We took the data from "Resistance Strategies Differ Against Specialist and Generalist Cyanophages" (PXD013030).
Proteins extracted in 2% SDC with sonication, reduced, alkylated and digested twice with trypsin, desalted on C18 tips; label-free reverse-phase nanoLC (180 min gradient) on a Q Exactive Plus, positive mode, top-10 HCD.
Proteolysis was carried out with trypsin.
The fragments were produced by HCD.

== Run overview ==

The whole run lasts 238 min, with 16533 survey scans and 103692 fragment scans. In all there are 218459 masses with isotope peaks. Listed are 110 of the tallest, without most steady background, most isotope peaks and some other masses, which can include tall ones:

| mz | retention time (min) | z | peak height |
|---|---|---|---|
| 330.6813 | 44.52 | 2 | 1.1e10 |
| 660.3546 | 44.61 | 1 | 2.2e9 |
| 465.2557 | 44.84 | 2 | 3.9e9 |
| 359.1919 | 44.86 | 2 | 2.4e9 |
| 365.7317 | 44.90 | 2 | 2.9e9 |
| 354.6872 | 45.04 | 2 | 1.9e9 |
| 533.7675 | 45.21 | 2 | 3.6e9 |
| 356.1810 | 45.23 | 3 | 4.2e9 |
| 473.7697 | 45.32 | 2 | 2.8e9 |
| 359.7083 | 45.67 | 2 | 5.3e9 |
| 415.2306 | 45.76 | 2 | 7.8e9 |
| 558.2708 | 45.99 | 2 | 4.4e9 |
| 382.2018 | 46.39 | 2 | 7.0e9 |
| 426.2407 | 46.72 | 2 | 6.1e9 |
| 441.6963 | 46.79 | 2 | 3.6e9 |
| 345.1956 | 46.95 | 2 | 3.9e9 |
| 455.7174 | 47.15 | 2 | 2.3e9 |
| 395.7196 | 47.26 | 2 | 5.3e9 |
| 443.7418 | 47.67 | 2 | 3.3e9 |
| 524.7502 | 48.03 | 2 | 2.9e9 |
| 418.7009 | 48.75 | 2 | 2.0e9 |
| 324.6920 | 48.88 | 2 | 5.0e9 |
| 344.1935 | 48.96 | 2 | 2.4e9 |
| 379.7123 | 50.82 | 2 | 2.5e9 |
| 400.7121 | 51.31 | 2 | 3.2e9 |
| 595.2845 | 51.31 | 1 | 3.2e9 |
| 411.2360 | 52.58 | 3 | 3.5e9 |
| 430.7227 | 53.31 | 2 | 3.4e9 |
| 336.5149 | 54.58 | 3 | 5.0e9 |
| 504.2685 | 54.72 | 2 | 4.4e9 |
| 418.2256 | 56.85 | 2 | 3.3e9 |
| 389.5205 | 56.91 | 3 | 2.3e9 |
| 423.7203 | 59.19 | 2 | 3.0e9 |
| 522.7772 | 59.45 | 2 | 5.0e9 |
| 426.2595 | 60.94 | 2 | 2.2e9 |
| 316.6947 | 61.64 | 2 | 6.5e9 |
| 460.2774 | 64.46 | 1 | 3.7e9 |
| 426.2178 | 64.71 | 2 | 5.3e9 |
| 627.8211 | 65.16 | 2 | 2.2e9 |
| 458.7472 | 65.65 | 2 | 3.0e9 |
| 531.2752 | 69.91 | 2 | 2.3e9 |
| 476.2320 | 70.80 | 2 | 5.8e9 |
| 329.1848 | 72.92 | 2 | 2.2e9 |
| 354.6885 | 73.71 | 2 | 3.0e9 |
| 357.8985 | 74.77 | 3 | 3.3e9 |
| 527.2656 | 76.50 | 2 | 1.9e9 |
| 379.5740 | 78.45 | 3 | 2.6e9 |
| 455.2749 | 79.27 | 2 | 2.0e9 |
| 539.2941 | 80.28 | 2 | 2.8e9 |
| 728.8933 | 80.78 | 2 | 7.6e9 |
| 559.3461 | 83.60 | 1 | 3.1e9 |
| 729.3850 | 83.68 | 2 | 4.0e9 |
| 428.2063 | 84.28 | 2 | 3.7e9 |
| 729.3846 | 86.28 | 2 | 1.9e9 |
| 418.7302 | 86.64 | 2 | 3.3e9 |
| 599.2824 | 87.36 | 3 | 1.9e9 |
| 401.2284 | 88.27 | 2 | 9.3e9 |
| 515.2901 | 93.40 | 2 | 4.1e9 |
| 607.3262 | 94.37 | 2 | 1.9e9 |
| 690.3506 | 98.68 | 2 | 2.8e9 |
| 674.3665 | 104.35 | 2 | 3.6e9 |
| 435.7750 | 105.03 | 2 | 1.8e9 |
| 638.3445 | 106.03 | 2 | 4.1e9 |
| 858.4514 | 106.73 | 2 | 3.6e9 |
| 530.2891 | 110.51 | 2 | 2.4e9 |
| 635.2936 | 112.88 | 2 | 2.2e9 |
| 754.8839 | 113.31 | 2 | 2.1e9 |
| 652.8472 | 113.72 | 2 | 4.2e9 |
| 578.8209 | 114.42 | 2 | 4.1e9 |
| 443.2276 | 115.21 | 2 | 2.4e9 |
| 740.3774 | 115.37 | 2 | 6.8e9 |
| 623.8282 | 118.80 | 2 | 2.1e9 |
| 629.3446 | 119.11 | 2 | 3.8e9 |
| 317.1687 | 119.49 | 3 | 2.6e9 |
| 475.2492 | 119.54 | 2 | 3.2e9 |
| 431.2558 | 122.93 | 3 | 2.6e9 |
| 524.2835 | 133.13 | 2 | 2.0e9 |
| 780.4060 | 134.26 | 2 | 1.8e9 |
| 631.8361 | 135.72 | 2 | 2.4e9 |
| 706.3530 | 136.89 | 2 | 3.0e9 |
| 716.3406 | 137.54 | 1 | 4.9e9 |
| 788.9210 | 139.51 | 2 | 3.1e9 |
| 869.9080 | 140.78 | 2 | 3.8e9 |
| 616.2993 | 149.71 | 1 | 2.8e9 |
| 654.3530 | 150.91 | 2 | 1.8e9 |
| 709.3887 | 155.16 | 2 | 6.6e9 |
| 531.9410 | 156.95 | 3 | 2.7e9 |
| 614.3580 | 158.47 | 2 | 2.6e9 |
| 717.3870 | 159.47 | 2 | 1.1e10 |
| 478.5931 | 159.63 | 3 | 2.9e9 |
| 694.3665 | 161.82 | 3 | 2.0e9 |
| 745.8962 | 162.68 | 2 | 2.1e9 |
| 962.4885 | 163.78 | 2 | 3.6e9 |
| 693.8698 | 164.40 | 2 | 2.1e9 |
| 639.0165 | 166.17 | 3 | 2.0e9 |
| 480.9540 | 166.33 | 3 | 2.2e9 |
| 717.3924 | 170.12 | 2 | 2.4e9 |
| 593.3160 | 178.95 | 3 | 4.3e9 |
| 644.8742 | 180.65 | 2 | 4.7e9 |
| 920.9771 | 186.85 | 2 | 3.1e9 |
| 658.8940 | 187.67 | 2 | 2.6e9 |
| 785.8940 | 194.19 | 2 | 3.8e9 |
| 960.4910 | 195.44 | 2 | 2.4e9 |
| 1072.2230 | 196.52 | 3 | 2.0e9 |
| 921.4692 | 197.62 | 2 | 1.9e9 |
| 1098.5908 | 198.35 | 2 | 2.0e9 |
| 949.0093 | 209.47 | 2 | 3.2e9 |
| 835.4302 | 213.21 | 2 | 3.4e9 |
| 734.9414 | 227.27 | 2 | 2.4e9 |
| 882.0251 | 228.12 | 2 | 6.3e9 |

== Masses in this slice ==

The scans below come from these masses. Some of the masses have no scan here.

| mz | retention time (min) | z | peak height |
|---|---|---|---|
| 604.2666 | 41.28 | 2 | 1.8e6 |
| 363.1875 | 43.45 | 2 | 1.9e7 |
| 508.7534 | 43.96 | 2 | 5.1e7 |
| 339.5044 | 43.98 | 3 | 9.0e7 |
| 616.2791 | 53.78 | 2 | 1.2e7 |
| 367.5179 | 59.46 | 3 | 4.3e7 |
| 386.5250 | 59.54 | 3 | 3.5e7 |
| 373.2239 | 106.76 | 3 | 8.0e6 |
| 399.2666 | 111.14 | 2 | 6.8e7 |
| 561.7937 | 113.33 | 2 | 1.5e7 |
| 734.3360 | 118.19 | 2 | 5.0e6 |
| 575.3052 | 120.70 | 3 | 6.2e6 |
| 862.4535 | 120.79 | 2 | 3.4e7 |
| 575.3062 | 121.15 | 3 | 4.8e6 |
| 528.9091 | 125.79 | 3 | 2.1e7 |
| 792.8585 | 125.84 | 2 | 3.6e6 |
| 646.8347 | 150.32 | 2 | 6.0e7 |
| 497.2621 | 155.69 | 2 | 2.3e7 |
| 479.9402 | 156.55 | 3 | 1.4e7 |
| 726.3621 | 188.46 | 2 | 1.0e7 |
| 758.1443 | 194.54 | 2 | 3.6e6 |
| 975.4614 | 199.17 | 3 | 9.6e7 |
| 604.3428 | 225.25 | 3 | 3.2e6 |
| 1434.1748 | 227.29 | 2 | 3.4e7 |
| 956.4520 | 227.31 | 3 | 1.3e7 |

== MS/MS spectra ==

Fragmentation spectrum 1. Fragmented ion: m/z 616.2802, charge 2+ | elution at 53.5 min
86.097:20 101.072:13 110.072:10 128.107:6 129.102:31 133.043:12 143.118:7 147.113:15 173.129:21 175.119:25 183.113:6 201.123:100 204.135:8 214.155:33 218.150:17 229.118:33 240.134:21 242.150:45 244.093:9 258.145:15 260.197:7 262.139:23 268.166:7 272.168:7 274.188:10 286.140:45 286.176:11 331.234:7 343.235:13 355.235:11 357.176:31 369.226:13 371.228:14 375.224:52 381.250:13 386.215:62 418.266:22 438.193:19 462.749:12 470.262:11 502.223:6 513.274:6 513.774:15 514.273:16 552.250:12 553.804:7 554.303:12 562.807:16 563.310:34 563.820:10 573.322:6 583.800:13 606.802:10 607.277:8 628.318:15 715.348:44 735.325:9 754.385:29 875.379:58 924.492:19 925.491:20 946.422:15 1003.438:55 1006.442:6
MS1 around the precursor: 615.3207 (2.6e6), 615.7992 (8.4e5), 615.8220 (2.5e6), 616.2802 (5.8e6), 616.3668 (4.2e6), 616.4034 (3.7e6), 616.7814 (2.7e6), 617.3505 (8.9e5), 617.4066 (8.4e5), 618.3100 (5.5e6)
Peaks accounted for:
mz,ion
175.119,y1 +R
386.215,y3 +PN
514.273,y4 +Q
628.318,y5 +N
715.348,y6 +S
875.379,y7 +C[Carbamidomethyl]
438.193,y7 2+
946.422,y8 +A
1003.438,y9 +G
502.223,y9 2+
229.118,b2 +DL
286.140,b3 +G
357.176,b4 +A
201.123,a2
258.145,a3
607.277,p-H2O 2+
242.150,internal-LGA
86.097,immonium L/I
101.072,immonium Q
133.043,immonium C(cam)
First choice: DLGAC[Carbamidomethyl]SNQPNR (99%)

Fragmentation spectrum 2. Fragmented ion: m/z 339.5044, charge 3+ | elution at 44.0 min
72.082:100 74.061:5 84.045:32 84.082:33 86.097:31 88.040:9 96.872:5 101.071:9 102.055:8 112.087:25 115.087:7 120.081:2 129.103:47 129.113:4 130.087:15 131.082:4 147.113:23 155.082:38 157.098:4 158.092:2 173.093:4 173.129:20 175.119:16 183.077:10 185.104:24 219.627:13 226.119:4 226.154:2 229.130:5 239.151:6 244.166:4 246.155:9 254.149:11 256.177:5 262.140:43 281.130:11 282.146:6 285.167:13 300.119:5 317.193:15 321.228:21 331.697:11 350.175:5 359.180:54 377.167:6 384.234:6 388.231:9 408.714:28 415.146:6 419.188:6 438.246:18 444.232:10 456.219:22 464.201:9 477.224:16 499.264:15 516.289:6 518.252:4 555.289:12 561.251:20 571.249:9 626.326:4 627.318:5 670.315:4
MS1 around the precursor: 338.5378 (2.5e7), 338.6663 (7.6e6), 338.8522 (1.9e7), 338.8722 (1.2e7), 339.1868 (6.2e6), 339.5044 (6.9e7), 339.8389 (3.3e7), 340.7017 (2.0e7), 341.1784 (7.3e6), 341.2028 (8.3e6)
Peaks accounted for:
mz,ion
147.113,y1 +K
74.061,y1 2+
262.140,y2 +D
377.167,y3 +D
464.201,y4 +S
561.251,y5 +P
281.130,y5 2+
359.180,y6 2+ +R
408.714,y7 2+ +V
444.232,y8 2+ +A
129.103,y1-H2O
130.087,y1-NH3
350.175,y6-H2O 2+
183.077,b2-H2O
282.146,b3-H2O
438.246,b4-H2O
219.627,b4-H2O 2+
102.055,a1
173.093,a2
256.177,internal-VR
300.119,internal-PSD
415.146,internal-PSDD
456.219,internal-RPSD
72.082,immonium V
84.045,immonium E-H2O
84.082,immonium K-NH3
88.040,immonium D
112.087,immonium R-NH3
129.113,immonium R
First choice: EAVRPSDDK (99%)

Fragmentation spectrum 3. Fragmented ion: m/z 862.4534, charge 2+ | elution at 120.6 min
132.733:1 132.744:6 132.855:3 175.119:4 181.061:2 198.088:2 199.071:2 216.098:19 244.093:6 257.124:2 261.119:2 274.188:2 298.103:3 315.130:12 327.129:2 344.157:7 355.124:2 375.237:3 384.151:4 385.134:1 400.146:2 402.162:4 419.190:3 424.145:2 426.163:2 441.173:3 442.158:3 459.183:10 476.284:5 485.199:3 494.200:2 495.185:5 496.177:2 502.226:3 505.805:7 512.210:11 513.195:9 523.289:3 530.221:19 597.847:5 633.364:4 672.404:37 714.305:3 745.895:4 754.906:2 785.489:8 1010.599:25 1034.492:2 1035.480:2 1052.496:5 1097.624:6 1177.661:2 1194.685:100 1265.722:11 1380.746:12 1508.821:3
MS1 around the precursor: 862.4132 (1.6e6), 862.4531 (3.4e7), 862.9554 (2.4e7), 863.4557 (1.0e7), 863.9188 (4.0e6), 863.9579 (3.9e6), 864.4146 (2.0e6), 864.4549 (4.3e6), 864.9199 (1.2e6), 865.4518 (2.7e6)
Peaks accounted for:
mz,ion
175.119,y1 +R
274.188,y2 +V
375.237,y3 +T
476.284,y4 +T
672.404,y6 +PV
785.489,y7 +L
1010.599,y9 +PQ
505.805,y9 2+
1097.624,y10 +S
1194.685,y11 +P
597.847,y11 2+
1265.722,y12 +A
633.364,y12 2+
1380.746,y13 +D
754.906,y14 2+ +Q
216.098,b2 +SQ
344.157,b3 +Q
459.183,b4 +D
530.221,b5 +A
714.305,b7 +PS
1052.496,b10 +PQL
1177.661,y11-NH3
745.895,y14-H2O 2+
198.088,b2-H2O
199.071,b2-NH3
327.129,b3-NH3
441.173,b4-H2O
442.158,b4-NH3
512.210,b5-H2O
513.195,b5-NH3
1034.492,b10-H2O
1035.480,b10-NH3
502.226,a5
244.093,internal-QD
257.124,internal-QQ
315.130,internal-QDA
523.289,internal-PSPQL
First choice: SQQDAPSPQLPVTTVR (99%)

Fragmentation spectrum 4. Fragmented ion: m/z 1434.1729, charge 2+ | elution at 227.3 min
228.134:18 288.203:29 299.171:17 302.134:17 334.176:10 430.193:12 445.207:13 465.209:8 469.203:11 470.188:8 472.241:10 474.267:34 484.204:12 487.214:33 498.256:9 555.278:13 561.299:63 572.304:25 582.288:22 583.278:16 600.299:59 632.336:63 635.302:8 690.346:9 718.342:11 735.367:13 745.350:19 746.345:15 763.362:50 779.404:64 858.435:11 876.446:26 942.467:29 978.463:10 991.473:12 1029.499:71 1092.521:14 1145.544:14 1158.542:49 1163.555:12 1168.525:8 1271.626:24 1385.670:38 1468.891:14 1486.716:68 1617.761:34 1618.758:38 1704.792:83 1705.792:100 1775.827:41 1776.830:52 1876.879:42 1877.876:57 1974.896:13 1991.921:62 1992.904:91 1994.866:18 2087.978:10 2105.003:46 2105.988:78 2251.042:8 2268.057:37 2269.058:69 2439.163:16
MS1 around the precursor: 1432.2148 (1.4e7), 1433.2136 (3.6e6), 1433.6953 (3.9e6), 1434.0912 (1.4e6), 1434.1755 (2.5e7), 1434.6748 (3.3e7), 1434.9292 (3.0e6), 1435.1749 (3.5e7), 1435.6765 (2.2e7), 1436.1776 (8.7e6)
Peaks accounted for:
mz,ion
288.203,y2 +LR
474.267,y4 +GE
561.299,y5 +S
632.336,y6 +A
779.404,y7 +F
942.467,y8 +Y
1029.499,y9 +S
1158.542,y10 +E
1271.626,y11 +L
1385.670,y12 +N
1486.716,y13 +T
1617.761,y14 +M
1704.792,y15 +S
1775.827,y16 +A
1876.879,y17 +T
2105.003,y19 +LD
2268.057,y20 +Y
302.134,b3 +SDV
430.193,b4 +Q
487.214,b5 +G
600.299,b6 +L
763.362,b7 +Y
876.446,b8 +L
991.473,b9 +D
1092.521,b10 +T
1163.555,b11 +A
469.203,b5-H2O
470.188,b5-NH3
582.288,b6-H2O
583.278,b6-NH3
745.350,b7-H2O
858.435,b8-H2O
1145.544,b11-H2O
572.304,a6
735.367,a7
228.134,internal-VQ
299.171,internal-QGL
334.176,internal-GLY
1618.758,y14 13C
1705.792,y15 13C
1776.830,y16 13C
1877.876,y17 13C
2269.058,y20 13C
First choice: SDVQGLYLDTASMTNLESYFASGELR (99%)

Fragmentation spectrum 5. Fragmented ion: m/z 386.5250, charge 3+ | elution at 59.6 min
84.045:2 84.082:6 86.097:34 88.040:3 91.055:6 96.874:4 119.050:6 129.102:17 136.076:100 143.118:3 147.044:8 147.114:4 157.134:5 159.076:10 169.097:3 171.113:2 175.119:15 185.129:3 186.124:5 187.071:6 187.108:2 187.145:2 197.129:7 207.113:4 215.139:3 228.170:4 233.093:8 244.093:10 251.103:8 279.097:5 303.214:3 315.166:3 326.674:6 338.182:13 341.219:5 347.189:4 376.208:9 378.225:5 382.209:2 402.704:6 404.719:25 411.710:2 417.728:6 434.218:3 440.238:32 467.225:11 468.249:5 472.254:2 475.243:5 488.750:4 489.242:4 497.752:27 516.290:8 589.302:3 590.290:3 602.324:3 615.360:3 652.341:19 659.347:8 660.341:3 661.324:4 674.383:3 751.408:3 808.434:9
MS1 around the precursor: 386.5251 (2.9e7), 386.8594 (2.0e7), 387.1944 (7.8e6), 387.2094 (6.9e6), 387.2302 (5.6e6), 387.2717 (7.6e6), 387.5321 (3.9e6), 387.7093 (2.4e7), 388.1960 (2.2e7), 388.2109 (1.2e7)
Peaks accounted for:
mz,ion
175.119,y1 +R
338.182,y2 +Y
467.225,y3 +E
652.341,y4 +K[Carbamidomethyl]
326.674,y4 2+
751.408,y5 +V
376.208,y5 2+
808.434,y6 +G
404.719,y6 2+
440.238,y7 2+ +A
497.752,y8 2+ +D
279.097,b2 +YD
488.750,y8-H2O 2+
489.242,y8-NH3 2+
251.103,a2
159.076,internal-DA-CO
187.071,internal-DA
244.093,internal-DAG
315.166,internal-K[Carbamidomethyl]E
84.045,immonium E-H2O
88.040,immonium D
136.076,immonium Y
First choice: YDAGVK[Carbamidomethyl]EYR (75%)

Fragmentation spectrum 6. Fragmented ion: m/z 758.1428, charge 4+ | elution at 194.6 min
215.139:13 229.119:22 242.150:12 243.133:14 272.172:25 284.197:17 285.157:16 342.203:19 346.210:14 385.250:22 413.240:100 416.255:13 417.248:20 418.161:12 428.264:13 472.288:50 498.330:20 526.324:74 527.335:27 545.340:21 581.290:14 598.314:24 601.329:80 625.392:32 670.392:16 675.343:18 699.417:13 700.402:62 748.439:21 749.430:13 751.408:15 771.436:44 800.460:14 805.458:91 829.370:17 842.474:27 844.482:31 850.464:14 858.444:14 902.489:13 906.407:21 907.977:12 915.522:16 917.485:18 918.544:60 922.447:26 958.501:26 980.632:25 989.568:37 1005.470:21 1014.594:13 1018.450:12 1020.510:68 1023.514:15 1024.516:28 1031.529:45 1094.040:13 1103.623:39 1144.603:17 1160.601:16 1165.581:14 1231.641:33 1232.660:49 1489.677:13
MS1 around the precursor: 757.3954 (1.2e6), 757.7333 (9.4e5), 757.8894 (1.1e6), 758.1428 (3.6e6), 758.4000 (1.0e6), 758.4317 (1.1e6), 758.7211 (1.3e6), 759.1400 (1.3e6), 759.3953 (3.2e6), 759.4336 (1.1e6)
Peaks accounted for:
mz,ion
272.172,y2 +PR
385.250,y3 +I
472.288,y4 +S
601.329,y5 +E
700.402,y6 +V
771.436,y7 +A
842.474,y8 +A
1018.450,b10
922.447,b18 2+
1020.510,b20 2+ +PV
1094.040,b21 2+ +F
829.370,b7-H2O
242.150,internal-AAV
First choice: KVDDEPYGGGAGMVLKPEPVFAAVESIPR as its M+1 isotope (90%)

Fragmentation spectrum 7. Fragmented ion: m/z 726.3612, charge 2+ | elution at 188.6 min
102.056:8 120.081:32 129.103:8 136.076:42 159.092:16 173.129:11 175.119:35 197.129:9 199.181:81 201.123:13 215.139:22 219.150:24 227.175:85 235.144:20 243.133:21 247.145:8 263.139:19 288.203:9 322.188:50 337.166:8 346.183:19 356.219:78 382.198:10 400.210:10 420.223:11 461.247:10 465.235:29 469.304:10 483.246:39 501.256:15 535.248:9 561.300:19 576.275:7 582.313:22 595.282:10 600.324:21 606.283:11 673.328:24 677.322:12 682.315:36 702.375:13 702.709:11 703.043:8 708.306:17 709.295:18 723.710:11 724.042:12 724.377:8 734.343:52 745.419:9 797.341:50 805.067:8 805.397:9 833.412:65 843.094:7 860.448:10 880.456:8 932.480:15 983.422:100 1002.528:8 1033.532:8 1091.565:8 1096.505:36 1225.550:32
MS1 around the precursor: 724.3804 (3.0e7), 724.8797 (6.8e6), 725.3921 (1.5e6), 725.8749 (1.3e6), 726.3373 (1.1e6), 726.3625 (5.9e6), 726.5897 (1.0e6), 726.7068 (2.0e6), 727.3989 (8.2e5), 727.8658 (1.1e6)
Peaks accounted for:
mz,ion
175.119,y1 +R
322.188,y2 +F
595.282,y5 +SAD
682.315,y6 +S
797.341,y7 +D
983.422,y8 +W
1096.505,y9 +I
1225.550,y10 +E
227.175,b2 +LL
356.219,b3 +E
469.304,b4 +I
199.181,a2
215.139,internal-LE-CO
243.133,internal-LE
102.056,immonium E
120.081,immonium F
159.092,immonium W
First choice: LLEIWDSSADFR (99%)

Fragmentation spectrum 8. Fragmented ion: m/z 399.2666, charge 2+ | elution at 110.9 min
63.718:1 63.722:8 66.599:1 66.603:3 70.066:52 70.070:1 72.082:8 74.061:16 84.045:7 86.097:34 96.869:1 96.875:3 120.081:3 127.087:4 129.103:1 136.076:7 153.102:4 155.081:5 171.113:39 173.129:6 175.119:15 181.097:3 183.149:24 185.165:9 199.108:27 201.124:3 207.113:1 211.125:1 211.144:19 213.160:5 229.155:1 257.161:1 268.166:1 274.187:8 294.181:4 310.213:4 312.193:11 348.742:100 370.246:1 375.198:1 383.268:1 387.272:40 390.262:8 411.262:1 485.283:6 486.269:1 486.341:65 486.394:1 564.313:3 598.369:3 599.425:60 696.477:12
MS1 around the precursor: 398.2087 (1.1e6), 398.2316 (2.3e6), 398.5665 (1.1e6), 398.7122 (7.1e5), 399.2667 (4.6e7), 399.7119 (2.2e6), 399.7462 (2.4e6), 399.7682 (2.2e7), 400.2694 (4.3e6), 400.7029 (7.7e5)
Peaks accounted for:
mz,ion
175.119,y1 +R
274.187,y2 +V
387.272,y3 +L
486.341,y4 +V
599.425,y5 +L
696.477,y6 +P
348.742,y6 2+
199.108,b2 +TP
312.193,b3 +L
411.262,b4 +V
257.161,y2-NH3
370.246,y3-NH3
181.097,b2-H2O
294.181,b3-H2O
74.061,a1
171.113,a2
383.268,a4
390.262,p-H2O 2+
183.149,internal-PL-CO
185.165,internal-LV-CO
211.144,internal-PL
213.160,internal-LV
310.213,internal-PLV
70.066,immonium P
72.082,immonium V
86.097,immonium L/I
First choice: TPLVLVR (99%)

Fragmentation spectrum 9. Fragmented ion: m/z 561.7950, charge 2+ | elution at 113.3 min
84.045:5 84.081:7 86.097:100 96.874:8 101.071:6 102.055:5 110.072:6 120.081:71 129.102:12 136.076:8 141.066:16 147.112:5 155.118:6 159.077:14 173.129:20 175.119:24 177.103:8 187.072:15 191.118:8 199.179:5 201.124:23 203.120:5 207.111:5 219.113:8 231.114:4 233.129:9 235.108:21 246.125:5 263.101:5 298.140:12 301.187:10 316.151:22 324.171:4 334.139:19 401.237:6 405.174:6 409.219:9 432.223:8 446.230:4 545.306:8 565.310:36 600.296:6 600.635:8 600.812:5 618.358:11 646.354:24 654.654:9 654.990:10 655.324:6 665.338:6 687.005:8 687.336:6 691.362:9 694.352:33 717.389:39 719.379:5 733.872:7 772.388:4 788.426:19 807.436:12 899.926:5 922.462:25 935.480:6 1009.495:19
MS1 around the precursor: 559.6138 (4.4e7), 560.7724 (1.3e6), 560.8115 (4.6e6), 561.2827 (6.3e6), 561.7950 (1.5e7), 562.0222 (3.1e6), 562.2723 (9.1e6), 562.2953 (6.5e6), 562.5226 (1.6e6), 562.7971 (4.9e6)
Peaks accounted for:
mz,ion
175.119,y1 +R
409.219,y3 +AY
565.310,y5 +GV
694.352,y6 +E
807.436,y7 +L
922.462,y8 +D
1009.495,y9 +S
201.124,b2 +LS
316.151,b3 +D
298.140,b3-H2O
173.129,a2
159.077,internal-EG-CO
187.072,internal-EG
207.111,internal-AY-CO
235.108,internal-AY
84.045,immonium E-H2O
86.097,immonium L/I
102.055,immonium E
136.076,immonium Y
First choice: LSDLEGVAYR (99%)

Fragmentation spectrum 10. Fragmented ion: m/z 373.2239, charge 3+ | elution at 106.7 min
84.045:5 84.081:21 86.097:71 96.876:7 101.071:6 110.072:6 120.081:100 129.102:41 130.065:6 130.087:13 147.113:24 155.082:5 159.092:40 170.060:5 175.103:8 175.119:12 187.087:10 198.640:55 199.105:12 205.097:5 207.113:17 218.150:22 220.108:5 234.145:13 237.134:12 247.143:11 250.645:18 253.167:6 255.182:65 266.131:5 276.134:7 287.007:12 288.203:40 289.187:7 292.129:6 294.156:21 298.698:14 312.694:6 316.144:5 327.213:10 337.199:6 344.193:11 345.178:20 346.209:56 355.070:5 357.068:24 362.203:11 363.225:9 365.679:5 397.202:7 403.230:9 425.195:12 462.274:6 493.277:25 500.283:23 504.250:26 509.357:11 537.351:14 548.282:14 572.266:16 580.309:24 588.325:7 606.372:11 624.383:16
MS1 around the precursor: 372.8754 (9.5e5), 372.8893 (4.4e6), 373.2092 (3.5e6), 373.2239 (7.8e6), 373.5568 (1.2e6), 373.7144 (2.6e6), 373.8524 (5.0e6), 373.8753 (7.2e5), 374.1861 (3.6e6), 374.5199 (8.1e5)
Peaks accounted for:
mz,ion
147.113,y1 +K
218.150,y2 +A
289.187,y3 +A
346.209,y4 +G
493.277,y5 +F
247.143,y5 2+
580.309,y6 +S
327.213,b3 +LRG
537.351,b5 +PL
624.383,b6 +S
312.694,b6 2+
129.102,y1-H2O
130.087,y1-NH3
253.167,b2-NH3
606.372,b6-H2O
509.357,a5
276.134,internal-FGA
292.129,internal-SFG
84.081,immonium K-NH3
86.097,immonium L/I
120.081,immonium F
First choice: LRGPLSFGAAK as its M+1 isotope (99%)

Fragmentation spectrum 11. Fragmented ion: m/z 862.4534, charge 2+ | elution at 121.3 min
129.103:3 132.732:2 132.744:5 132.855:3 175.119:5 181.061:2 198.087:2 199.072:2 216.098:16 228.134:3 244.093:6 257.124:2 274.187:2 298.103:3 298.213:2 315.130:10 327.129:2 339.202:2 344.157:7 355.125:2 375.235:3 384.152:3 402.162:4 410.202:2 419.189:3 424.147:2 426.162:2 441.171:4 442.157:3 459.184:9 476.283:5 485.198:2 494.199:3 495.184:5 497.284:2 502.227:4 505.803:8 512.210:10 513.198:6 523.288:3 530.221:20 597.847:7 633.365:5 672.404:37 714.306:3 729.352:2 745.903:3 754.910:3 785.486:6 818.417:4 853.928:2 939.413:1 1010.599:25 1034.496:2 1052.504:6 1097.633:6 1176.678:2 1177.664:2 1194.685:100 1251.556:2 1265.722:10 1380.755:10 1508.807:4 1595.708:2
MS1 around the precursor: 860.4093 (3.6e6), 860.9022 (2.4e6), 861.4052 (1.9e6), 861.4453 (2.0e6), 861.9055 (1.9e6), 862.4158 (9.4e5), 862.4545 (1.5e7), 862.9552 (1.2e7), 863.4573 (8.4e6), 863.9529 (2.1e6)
The same precursor as scan 3. Shared peaks include scan 3's y9 2+, y10, y11, y11 2+, y12, y12 2+, y13 and y14 2+.
Peaks accounted for:
mz,ion
175.119,y1 +R
274.187,y2 +V
375.235,y3 +T
476.283,y4 +T
672.404,y6 +PV
785.486,y7 +L
1010.599,y9 +PQ
505.803,y9 2+
1097.633,y10 +S
1194.685,y11 +P
597.847,y11 2+
1265.722,y12 +A
633.365,y12 2+
1380.755,y13 +D
1508.807,y14 +Q
754.910,y14 2+
216.098,b2 +SQ
344.157,b3 +Q
459.184,b4 +D
530.221,b5 +A
714.306,b7 +PS
939.413,b9 +PQ
1052.504,b10 +L
1176.678,y11-H2O
1177.664,y11-NH3
745.903,y14-H2O 2+
198.087,b2-H2O
199.072,b2-NH3
327.129,b3-NH3
441.171,b4-H2O
442.157,b4-NH3
512.210,b5-H2O
513.198,b5-NH3
1034.496,b10-H2O
502.227,a5
244.093,internal-QD
257.124,internal-QQ
315.130,internal-QDA
339.202,internal-PQL
410.202,internal-PSPQ
523.288,internal-PSPQL
First choice: SQQDAPSPQLPVTTVR (99%)

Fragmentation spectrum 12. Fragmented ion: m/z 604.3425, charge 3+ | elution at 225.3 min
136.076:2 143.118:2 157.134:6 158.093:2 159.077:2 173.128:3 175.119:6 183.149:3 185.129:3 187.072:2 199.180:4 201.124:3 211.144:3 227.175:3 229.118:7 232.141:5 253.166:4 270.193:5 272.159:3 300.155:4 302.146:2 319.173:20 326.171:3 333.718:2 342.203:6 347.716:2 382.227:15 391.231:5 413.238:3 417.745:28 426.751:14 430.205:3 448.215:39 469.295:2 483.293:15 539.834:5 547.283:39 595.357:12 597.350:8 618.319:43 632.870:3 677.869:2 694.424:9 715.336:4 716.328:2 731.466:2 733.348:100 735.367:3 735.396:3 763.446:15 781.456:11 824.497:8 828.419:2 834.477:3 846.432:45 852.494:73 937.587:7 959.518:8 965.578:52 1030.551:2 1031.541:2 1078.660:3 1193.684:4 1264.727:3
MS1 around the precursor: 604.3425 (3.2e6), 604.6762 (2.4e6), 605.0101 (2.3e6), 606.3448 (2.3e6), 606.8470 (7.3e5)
Peaks accounted for:
mz,ion
175.119,y1 +R
232.141,y2 +G
319.173,y3 +S
448.215,y4 +E
547.283,y5 +V
618.319,y6 +A
733.348,y7 +D
846.432,y8 +L
959.518,y9 +L
1030.551,y10 +A
270.193,b2 +LR
595.357,b5 +PLD
694.424,b6 +V
347.716,b6 2+
781.456,b7 +S
391.231,b7 2+
852.494,b8 +A
426.751,b8 2+
965.578,b9 +L
483.293,b9 2+
1078.660,b10 +L
539.834,b10 2+
1193.684,b11 +D
597.350,b11 2+
1264.727,b12 +A
632.870,b12 2+
158.093,y1-NH3
302.146,y3-NH3
430.205,y4-H2O
715.336,y7-H2O
828.419,y8-H2O
253.166,b2-NH3
763.446,b7-H2O
382.227,b7-H2O 2+
834.477,b8-H2O
417.745,b8-H2O 2+
824.497,a8
937.587,a9
157.134,internal-AL-CO
159.077,internal-SA
183.149,internal-PL-CO
185.129,internal-AL
187.072,internal-DA
199.180,internal-LL-CO
201.124,internal-LD-CO
211.144,internal-PL
227.175,internal-LL
229.118,internal-LD
272.159,internal-SAL
300.155,internal-LDA
326.171,internal-PLD
342.203,internal-LLD
413.238,internal-ALLD
First choice: LRPLDVSALLDAVESGR (99%)

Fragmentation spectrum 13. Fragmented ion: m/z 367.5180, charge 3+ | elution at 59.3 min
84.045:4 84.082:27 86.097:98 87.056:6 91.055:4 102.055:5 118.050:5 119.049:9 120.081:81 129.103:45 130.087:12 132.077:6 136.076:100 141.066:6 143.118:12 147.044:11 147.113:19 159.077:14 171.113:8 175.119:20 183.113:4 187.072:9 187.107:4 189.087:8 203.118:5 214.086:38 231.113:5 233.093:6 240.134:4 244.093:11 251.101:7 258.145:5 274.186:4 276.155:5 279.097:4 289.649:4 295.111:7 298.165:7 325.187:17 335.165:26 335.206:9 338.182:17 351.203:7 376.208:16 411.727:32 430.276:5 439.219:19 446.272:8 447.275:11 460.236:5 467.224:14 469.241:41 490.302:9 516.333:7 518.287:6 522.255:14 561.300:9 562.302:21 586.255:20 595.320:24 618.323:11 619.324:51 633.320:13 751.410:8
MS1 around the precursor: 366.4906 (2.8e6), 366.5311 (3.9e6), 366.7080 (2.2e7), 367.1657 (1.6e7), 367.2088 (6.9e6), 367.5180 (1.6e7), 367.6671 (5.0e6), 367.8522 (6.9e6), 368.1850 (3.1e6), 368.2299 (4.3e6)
Peaks accounted for:
mz,ion
175.119,y1 +R
338.182,y2 +Y
467.224,y3 +E
595.320,y4 +K
298.165,y4 2+
751.410,y6 +GV
376.208,y6 2+
411.727,y7 2+ +A
469.241,y8 2+ +D
279.097,b2 +YD
289.649,y4-NH3 2+
460.236,y8-H2O 2+
251.101,a2
244.093,internal-DAG
84.045,immonium E-H2O
84.082,immonium K-NH3
102.055,immonium E
136.076,immonium Y
First choice: YDAGVKEYR (99%)

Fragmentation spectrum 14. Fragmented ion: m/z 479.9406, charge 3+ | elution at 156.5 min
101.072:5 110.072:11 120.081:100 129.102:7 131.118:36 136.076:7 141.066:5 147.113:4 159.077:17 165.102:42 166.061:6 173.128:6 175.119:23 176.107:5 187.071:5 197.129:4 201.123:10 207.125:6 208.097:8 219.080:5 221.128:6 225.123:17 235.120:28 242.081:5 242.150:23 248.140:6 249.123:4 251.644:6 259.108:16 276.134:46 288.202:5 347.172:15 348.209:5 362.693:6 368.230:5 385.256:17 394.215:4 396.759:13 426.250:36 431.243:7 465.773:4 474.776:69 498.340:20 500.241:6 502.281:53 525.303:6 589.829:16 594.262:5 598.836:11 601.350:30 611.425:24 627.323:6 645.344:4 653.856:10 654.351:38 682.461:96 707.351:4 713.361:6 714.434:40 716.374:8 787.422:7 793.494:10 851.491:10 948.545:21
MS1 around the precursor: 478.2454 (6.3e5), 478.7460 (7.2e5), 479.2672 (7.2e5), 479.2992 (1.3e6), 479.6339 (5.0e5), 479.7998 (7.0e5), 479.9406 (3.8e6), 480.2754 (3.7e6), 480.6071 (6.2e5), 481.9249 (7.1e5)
Peaks accounted for:
mz,ion
175.119,y1 +R
502.281,y4 +PMV
251.644,y4 2+
601.350,y5 +V
714.434,y6 +L
851.491,y7 +H
426.250,y7 2+
948.545,y8 +P
474.776,y8 2+
525.303,y9 2+ +T
598.836,y10 2+ +F
242.150,b2 +LQ
362.693,b6 2+
589.829,y10-H2O 2+
653.856,y11-H2O 2+
654.351,y11-NH3 2+
225.123,b2-NH3
707.351,b6-NH3
197.129,internal-VP
207.125,internal-PH-CO
221.128,internal-FT-CO
235.120,internal-PH
249.123,internal-FT
101.072,immonium Q
110.072,immonium H
120.081,immonium F
First choice: LQFTPHLVPMVR (99%)
Looks chimeric with: FQAILPLR [z=2] - b2 276.134, y2 288.202, b3 347.172, y3 385.256, y4 498.340, y5 611.425, y6 682.461

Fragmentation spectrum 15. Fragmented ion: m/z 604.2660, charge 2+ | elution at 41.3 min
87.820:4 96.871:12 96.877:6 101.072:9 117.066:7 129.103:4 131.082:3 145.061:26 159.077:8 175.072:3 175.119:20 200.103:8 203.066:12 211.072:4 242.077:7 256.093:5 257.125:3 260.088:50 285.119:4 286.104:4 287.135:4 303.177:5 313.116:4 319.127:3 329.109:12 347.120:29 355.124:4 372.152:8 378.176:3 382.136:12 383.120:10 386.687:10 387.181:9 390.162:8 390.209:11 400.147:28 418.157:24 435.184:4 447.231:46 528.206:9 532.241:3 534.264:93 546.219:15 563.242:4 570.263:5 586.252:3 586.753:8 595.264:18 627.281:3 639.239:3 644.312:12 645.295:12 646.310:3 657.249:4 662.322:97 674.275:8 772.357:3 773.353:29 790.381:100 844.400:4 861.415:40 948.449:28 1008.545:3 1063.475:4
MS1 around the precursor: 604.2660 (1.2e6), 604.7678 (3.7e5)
Peaks accounted for:
mz,ion
175.119,y1 +R
303.177,y2 +Q
390.209,y3 +S
447.231,y4 +G
534.264,y5 +S
662.322,y6 +Q
790.381,y7 +Q
861.415,y8 +A
948.449,y9 +S
1063.475,y10 +D
532.241,y10 2+
145.061,b2 +SG
260.088,b3 +D
347.120,b4 +S
418.157,b5 +A
546.219,b6 +Q
674.275,b7 +Q
644.312,y6-H2O
645.295,y6-NH3
773.353,y7-NH3
386.687,y7-H2O 2+
387.181,y7-NH3 2+
242.077,b3-H2O
329.109,b4-H2O
400.147,b5-H2O
528.206,b6-H2O
657.249,b7-NH3
117.066,a2
319.127,a4
390.162,a5
595.264,p-H2O 2+
131.082,internal-SA-CO
159.077,internal-SA
175.072,internal-DS-CO
200.103,internal-AQ
203.066,internal-DS
257.125,internal-QQ
287.135,internal-SAQ
101.072,immonium Q
First choice: SGDSAQQSGSQR (90%)

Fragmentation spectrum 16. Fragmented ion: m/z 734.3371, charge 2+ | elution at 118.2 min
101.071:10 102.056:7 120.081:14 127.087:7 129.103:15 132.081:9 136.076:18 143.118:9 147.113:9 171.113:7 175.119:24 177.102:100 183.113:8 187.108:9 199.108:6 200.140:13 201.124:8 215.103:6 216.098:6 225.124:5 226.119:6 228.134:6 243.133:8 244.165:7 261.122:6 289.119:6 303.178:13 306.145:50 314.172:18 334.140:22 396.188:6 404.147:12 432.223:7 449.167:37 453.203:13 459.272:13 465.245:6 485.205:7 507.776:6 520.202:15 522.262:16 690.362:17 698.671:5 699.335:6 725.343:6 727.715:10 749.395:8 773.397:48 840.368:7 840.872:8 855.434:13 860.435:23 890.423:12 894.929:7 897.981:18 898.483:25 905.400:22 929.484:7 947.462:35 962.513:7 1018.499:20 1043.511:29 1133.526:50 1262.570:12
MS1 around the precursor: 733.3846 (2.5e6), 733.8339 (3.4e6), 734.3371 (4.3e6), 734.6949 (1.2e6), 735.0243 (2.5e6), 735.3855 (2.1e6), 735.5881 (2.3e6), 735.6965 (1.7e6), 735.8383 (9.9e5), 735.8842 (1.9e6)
Peaks accounted for: nothing assigned
First choice: none found

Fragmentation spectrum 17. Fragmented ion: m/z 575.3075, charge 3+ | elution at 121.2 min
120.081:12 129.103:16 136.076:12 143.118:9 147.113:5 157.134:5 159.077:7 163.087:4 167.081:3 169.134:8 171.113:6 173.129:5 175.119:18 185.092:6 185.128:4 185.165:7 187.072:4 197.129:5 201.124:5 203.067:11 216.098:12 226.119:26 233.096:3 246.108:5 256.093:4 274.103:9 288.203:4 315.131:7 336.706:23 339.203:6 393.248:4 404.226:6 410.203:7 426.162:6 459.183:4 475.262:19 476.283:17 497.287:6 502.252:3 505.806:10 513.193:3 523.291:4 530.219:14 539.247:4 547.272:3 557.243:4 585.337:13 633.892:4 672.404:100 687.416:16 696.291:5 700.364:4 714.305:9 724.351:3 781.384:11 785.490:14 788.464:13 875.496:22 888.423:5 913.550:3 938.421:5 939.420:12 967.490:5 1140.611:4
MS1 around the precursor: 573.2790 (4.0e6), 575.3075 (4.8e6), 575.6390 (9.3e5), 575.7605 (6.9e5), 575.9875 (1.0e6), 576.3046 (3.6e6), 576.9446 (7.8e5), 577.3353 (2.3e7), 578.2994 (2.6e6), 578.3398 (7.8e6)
Same neutral mass as scan 3, at another charge. Recurring here: scan 3's b4, b5, b7, y1, y4, y6, y7 and y9 2+.
Peaks accounted for:
mz,ion
175.119,y1 +R
476.283,y4 +TTV
672.404,y6 +PV
336.706,y6 2+
785.490,y7 +L
393.248,y7 2+
913.550,y8 +Q
505.806,y9 2+ +P
216.098,b2 +SQ
459.183,b4 +QD
530.219,b5 +A
714.305,b7 +PS
939.420,b9 +PQ
497.287,y9-NH3 2+
513.193,b5-NH3
696.291,b7-H2O
159.077,internal-DA-CO
167.081,internal-PS-H2O
169.134,internal-PV-CO
173.129,internal-VT-CO
185.092,internal-PS
187.072,internal-DA
197.129,internal-PV
201.124,internal-VT
226.119,internal-PQ
315.131,internal-QDA
339.203,internal-PQL
410.203,internal-PSPQ
523.291,internal-PSPQL
First choice: SQQDAPSPQLPVTTVR (99%)

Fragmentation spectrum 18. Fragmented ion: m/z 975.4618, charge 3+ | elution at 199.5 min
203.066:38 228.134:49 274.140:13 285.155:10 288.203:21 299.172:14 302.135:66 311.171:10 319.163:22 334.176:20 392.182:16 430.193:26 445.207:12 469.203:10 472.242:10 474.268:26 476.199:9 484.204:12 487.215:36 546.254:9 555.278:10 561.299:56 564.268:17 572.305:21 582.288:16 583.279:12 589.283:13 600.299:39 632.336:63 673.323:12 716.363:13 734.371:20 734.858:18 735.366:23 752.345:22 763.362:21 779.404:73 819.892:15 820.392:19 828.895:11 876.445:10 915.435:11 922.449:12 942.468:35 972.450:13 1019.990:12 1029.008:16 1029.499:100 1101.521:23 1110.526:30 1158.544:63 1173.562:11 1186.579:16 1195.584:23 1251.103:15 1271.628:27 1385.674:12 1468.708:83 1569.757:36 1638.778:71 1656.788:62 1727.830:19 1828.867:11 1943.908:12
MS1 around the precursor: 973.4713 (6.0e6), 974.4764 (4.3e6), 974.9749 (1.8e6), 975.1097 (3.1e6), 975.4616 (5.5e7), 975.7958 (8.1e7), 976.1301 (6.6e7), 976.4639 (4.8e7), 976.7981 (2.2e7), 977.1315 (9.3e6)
Peaks accounted for: nothing assigned
First choice: unassigned

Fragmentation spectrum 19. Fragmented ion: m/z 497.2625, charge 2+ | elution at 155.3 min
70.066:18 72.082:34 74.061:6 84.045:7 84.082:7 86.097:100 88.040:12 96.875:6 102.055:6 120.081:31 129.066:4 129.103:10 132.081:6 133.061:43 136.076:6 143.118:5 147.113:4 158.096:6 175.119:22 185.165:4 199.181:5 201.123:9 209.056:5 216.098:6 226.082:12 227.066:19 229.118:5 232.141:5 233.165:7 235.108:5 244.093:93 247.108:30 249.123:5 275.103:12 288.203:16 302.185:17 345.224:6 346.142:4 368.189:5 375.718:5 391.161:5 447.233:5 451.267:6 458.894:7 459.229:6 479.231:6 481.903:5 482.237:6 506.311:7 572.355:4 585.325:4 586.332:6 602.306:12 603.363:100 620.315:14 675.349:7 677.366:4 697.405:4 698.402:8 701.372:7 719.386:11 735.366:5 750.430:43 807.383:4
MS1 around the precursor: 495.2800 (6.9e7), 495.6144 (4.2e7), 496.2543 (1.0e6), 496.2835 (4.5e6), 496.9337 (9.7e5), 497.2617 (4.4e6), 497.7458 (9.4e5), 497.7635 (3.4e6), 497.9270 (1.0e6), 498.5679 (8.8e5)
Peaks accounted for:
mz,ion
175.119,y1 +R
288.203,y2 +I
506.311,y4 +AF
603.363,y5 +P
302.185,y5 2+
750.430,y6 +F
375.718,y6 2+
244.093,b2 +DQ
391.161,b3 +F
586.332,y5-NH3
226.082,b2-H2O
227.066,b2-NH3
88.040,a1
216.098,a2
70.066,immonium P
84.045,immonium Q-NH3
86.097,immonium L/I
120.081,immonium F
First choice: DQFPAFIR (99%)

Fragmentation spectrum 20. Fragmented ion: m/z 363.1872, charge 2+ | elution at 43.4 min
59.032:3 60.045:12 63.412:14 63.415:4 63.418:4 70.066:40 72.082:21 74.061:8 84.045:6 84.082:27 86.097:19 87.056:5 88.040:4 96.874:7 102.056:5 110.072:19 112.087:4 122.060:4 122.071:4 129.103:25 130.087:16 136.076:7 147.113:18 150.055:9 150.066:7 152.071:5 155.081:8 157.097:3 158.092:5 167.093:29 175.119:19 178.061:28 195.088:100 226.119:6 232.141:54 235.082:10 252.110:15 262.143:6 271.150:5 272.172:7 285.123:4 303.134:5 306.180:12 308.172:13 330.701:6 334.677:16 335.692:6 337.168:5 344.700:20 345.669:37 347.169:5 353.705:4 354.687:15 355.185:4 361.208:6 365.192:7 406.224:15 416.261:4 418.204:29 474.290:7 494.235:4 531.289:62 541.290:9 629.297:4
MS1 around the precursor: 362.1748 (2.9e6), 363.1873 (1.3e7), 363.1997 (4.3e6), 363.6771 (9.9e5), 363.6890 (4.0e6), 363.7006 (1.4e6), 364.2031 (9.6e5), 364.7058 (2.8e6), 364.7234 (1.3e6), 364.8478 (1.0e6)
Peaks accounted for:
mz,ion
175.119,y1 +R
232.141,y2 +G
347.169,y3 +D
418.204,y4 +A
531.289,y5 +L
334.677,y6 2+ +H
195.088,b2 +GH
308.172,b3 +L
494.235,b5 +AD
158.092,y1-NH3
167.093,a2
86.097,immonium L/I
88.040,immonium D
110.072,immonium H
112.087,immonium R-NH3
First choice: GHLADGR (99%)

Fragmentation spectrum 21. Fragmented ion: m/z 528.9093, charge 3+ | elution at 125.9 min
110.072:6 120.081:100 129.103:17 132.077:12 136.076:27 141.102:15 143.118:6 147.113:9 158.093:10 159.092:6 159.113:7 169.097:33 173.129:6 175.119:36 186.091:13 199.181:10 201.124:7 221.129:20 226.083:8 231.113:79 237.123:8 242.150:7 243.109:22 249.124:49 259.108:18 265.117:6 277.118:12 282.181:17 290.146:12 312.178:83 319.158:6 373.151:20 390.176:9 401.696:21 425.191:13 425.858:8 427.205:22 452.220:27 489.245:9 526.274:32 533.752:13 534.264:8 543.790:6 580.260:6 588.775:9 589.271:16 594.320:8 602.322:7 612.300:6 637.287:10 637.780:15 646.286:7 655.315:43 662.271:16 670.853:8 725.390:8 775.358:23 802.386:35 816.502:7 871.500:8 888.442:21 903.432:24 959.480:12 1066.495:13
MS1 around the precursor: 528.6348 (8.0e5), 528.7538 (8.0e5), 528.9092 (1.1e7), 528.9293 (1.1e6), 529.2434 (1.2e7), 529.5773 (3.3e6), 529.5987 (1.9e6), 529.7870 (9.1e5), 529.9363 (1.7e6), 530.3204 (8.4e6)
Peaks accounted for:
mz,ion
175.119,y1 +R
312.178,y2 +H
427.205,y3 +D
526.274,y4 +V
655.315,y5 +E
802.386,y6 +F
401.696,y6 2+
903.432,y7 +T
452.220,y7 2+
1066.495,y8 +Y
533.752,y8 2+
277.118,b2 +EF
158.093,y1-NH3
319.158,y5-H2O 2+
588.775,y9-H2O 2+
589.271,y9-NH3 2+
646.286,y10-NH3 2+
259.108,b2-H2O
373.151,b3-H2O
249.124,a2
237.123,internal-YT-CO
243.109,internal-NQ
265.117,internal-YT
390.176,internal-FNQ
110.072,immonium H
120.081,immonium F
136.076,immonium Y
First choice: EFNQYTFEVDHR (99%)

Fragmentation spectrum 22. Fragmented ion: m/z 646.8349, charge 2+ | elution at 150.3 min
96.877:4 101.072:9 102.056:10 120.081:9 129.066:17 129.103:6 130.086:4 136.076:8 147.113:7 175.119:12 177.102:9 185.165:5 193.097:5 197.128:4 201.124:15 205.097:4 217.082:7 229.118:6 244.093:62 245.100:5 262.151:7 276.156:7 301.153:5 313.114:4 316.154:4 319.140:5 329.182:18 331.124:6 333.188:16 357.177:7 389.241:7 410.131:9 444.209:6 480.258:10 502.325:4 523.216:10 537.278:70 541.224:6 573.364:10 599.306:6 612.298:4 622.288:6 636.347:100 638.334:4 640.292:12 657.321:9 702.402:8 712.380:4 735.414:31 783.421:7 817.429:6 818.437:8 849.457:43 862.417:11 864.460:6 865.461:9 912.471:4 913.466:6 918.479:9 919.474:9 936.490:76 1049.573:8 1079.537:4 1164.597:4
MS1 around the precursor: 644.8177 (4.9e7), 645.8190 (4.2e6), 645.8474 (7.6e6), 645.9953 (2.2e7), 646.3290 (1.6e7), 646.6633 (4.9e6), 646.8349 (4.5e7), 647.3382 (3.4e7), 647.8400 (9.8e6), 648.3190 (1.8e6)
Peaks accounted for:
mz,ion
175.119,y1 +R
262.151,y2 +S
333.188,y3 +A
480.258,y4 +F
537.278,y5 +G
636.347,y6 +V
735.414,y7 +V
849.457,y8 +N
936.490,y9 +S
1049.573,y10 +L
1164.597,y11 +D
129.066,b2 +GA
244.093,b3 +D
357.177,b4 +L
444.209,b5 +S
657.321,b7 +NV
918.479,y9-H2O
541.224,b6-NH3
640.292,b7-NH3
101.072,a2
329.182,a4
177.102,internal-GF-CO
201.124,internal-LS
205.097,internal-GF
229.118,internal-DL
301.153,internal-SNV
120.081,immonium F
First choice: GADLSNVVGFASR (99%)

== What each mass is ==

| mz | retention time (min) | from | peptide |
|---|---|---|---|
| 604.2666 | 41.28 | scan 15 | SGDSAQQSGSQR |
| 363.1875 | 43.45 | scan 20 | GHLADGR |
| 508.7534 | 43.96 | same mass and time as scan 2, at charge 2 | EAVRPSDDK |
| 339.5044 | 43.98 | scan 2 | EAVRPSDDK |
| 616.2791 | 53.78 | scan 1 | DLGAC[Carbamidomethyl]SNQPNR |
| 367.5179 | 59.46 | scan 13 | YDAGVKEYR |
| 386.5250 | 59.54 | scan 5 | YDAGVK[Carbamidomethyl]EYR (uncertain) |
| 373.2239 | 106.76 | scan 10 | LRGPLSFGAAK as its M+1 isotope |
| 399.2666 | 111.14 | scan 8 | TPLVLVR |
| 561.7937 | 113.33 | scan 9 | LSDLEGVAYR |
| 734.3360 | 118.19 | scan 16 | unlabelled |
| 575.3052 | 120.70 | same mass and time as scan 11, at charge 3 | SQQDAPSPQLPVTTVR |
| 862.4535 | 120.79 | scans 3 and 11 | SQQDAPSPQLPVTTVR |
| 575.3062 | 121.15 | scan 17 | SQQDAPSPQLPVTTVR |
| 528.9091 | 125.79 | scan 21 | EFNQYTFEVDHR |
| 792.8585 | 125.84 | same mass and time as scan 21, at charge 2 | EFNQYTFEVDHR |
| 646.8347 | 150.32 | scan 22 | GADLSNVVGFASR |
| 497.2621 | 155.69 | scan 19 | DQFPAFIR |
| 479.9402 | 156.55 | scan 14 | LQFTPHLVPMVR |
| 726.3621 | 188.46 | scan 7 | LLEIWDSSADFR |
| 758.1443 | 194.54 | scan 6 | KVDDEPYGGGAGMVLKPEPVFAAVESIPR as its M+1 isotope |
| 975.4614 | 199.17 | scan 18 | unlabelled |
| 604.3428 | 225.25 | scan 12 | LRPLDVSALLDAVESGR |
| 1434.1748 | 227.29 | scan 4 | SDVQGLYLDTASMTNLESYFASGELR |
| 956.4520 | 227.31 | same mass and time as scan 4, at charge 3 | SDVQGLYLDTASMTNLESYFASGELR |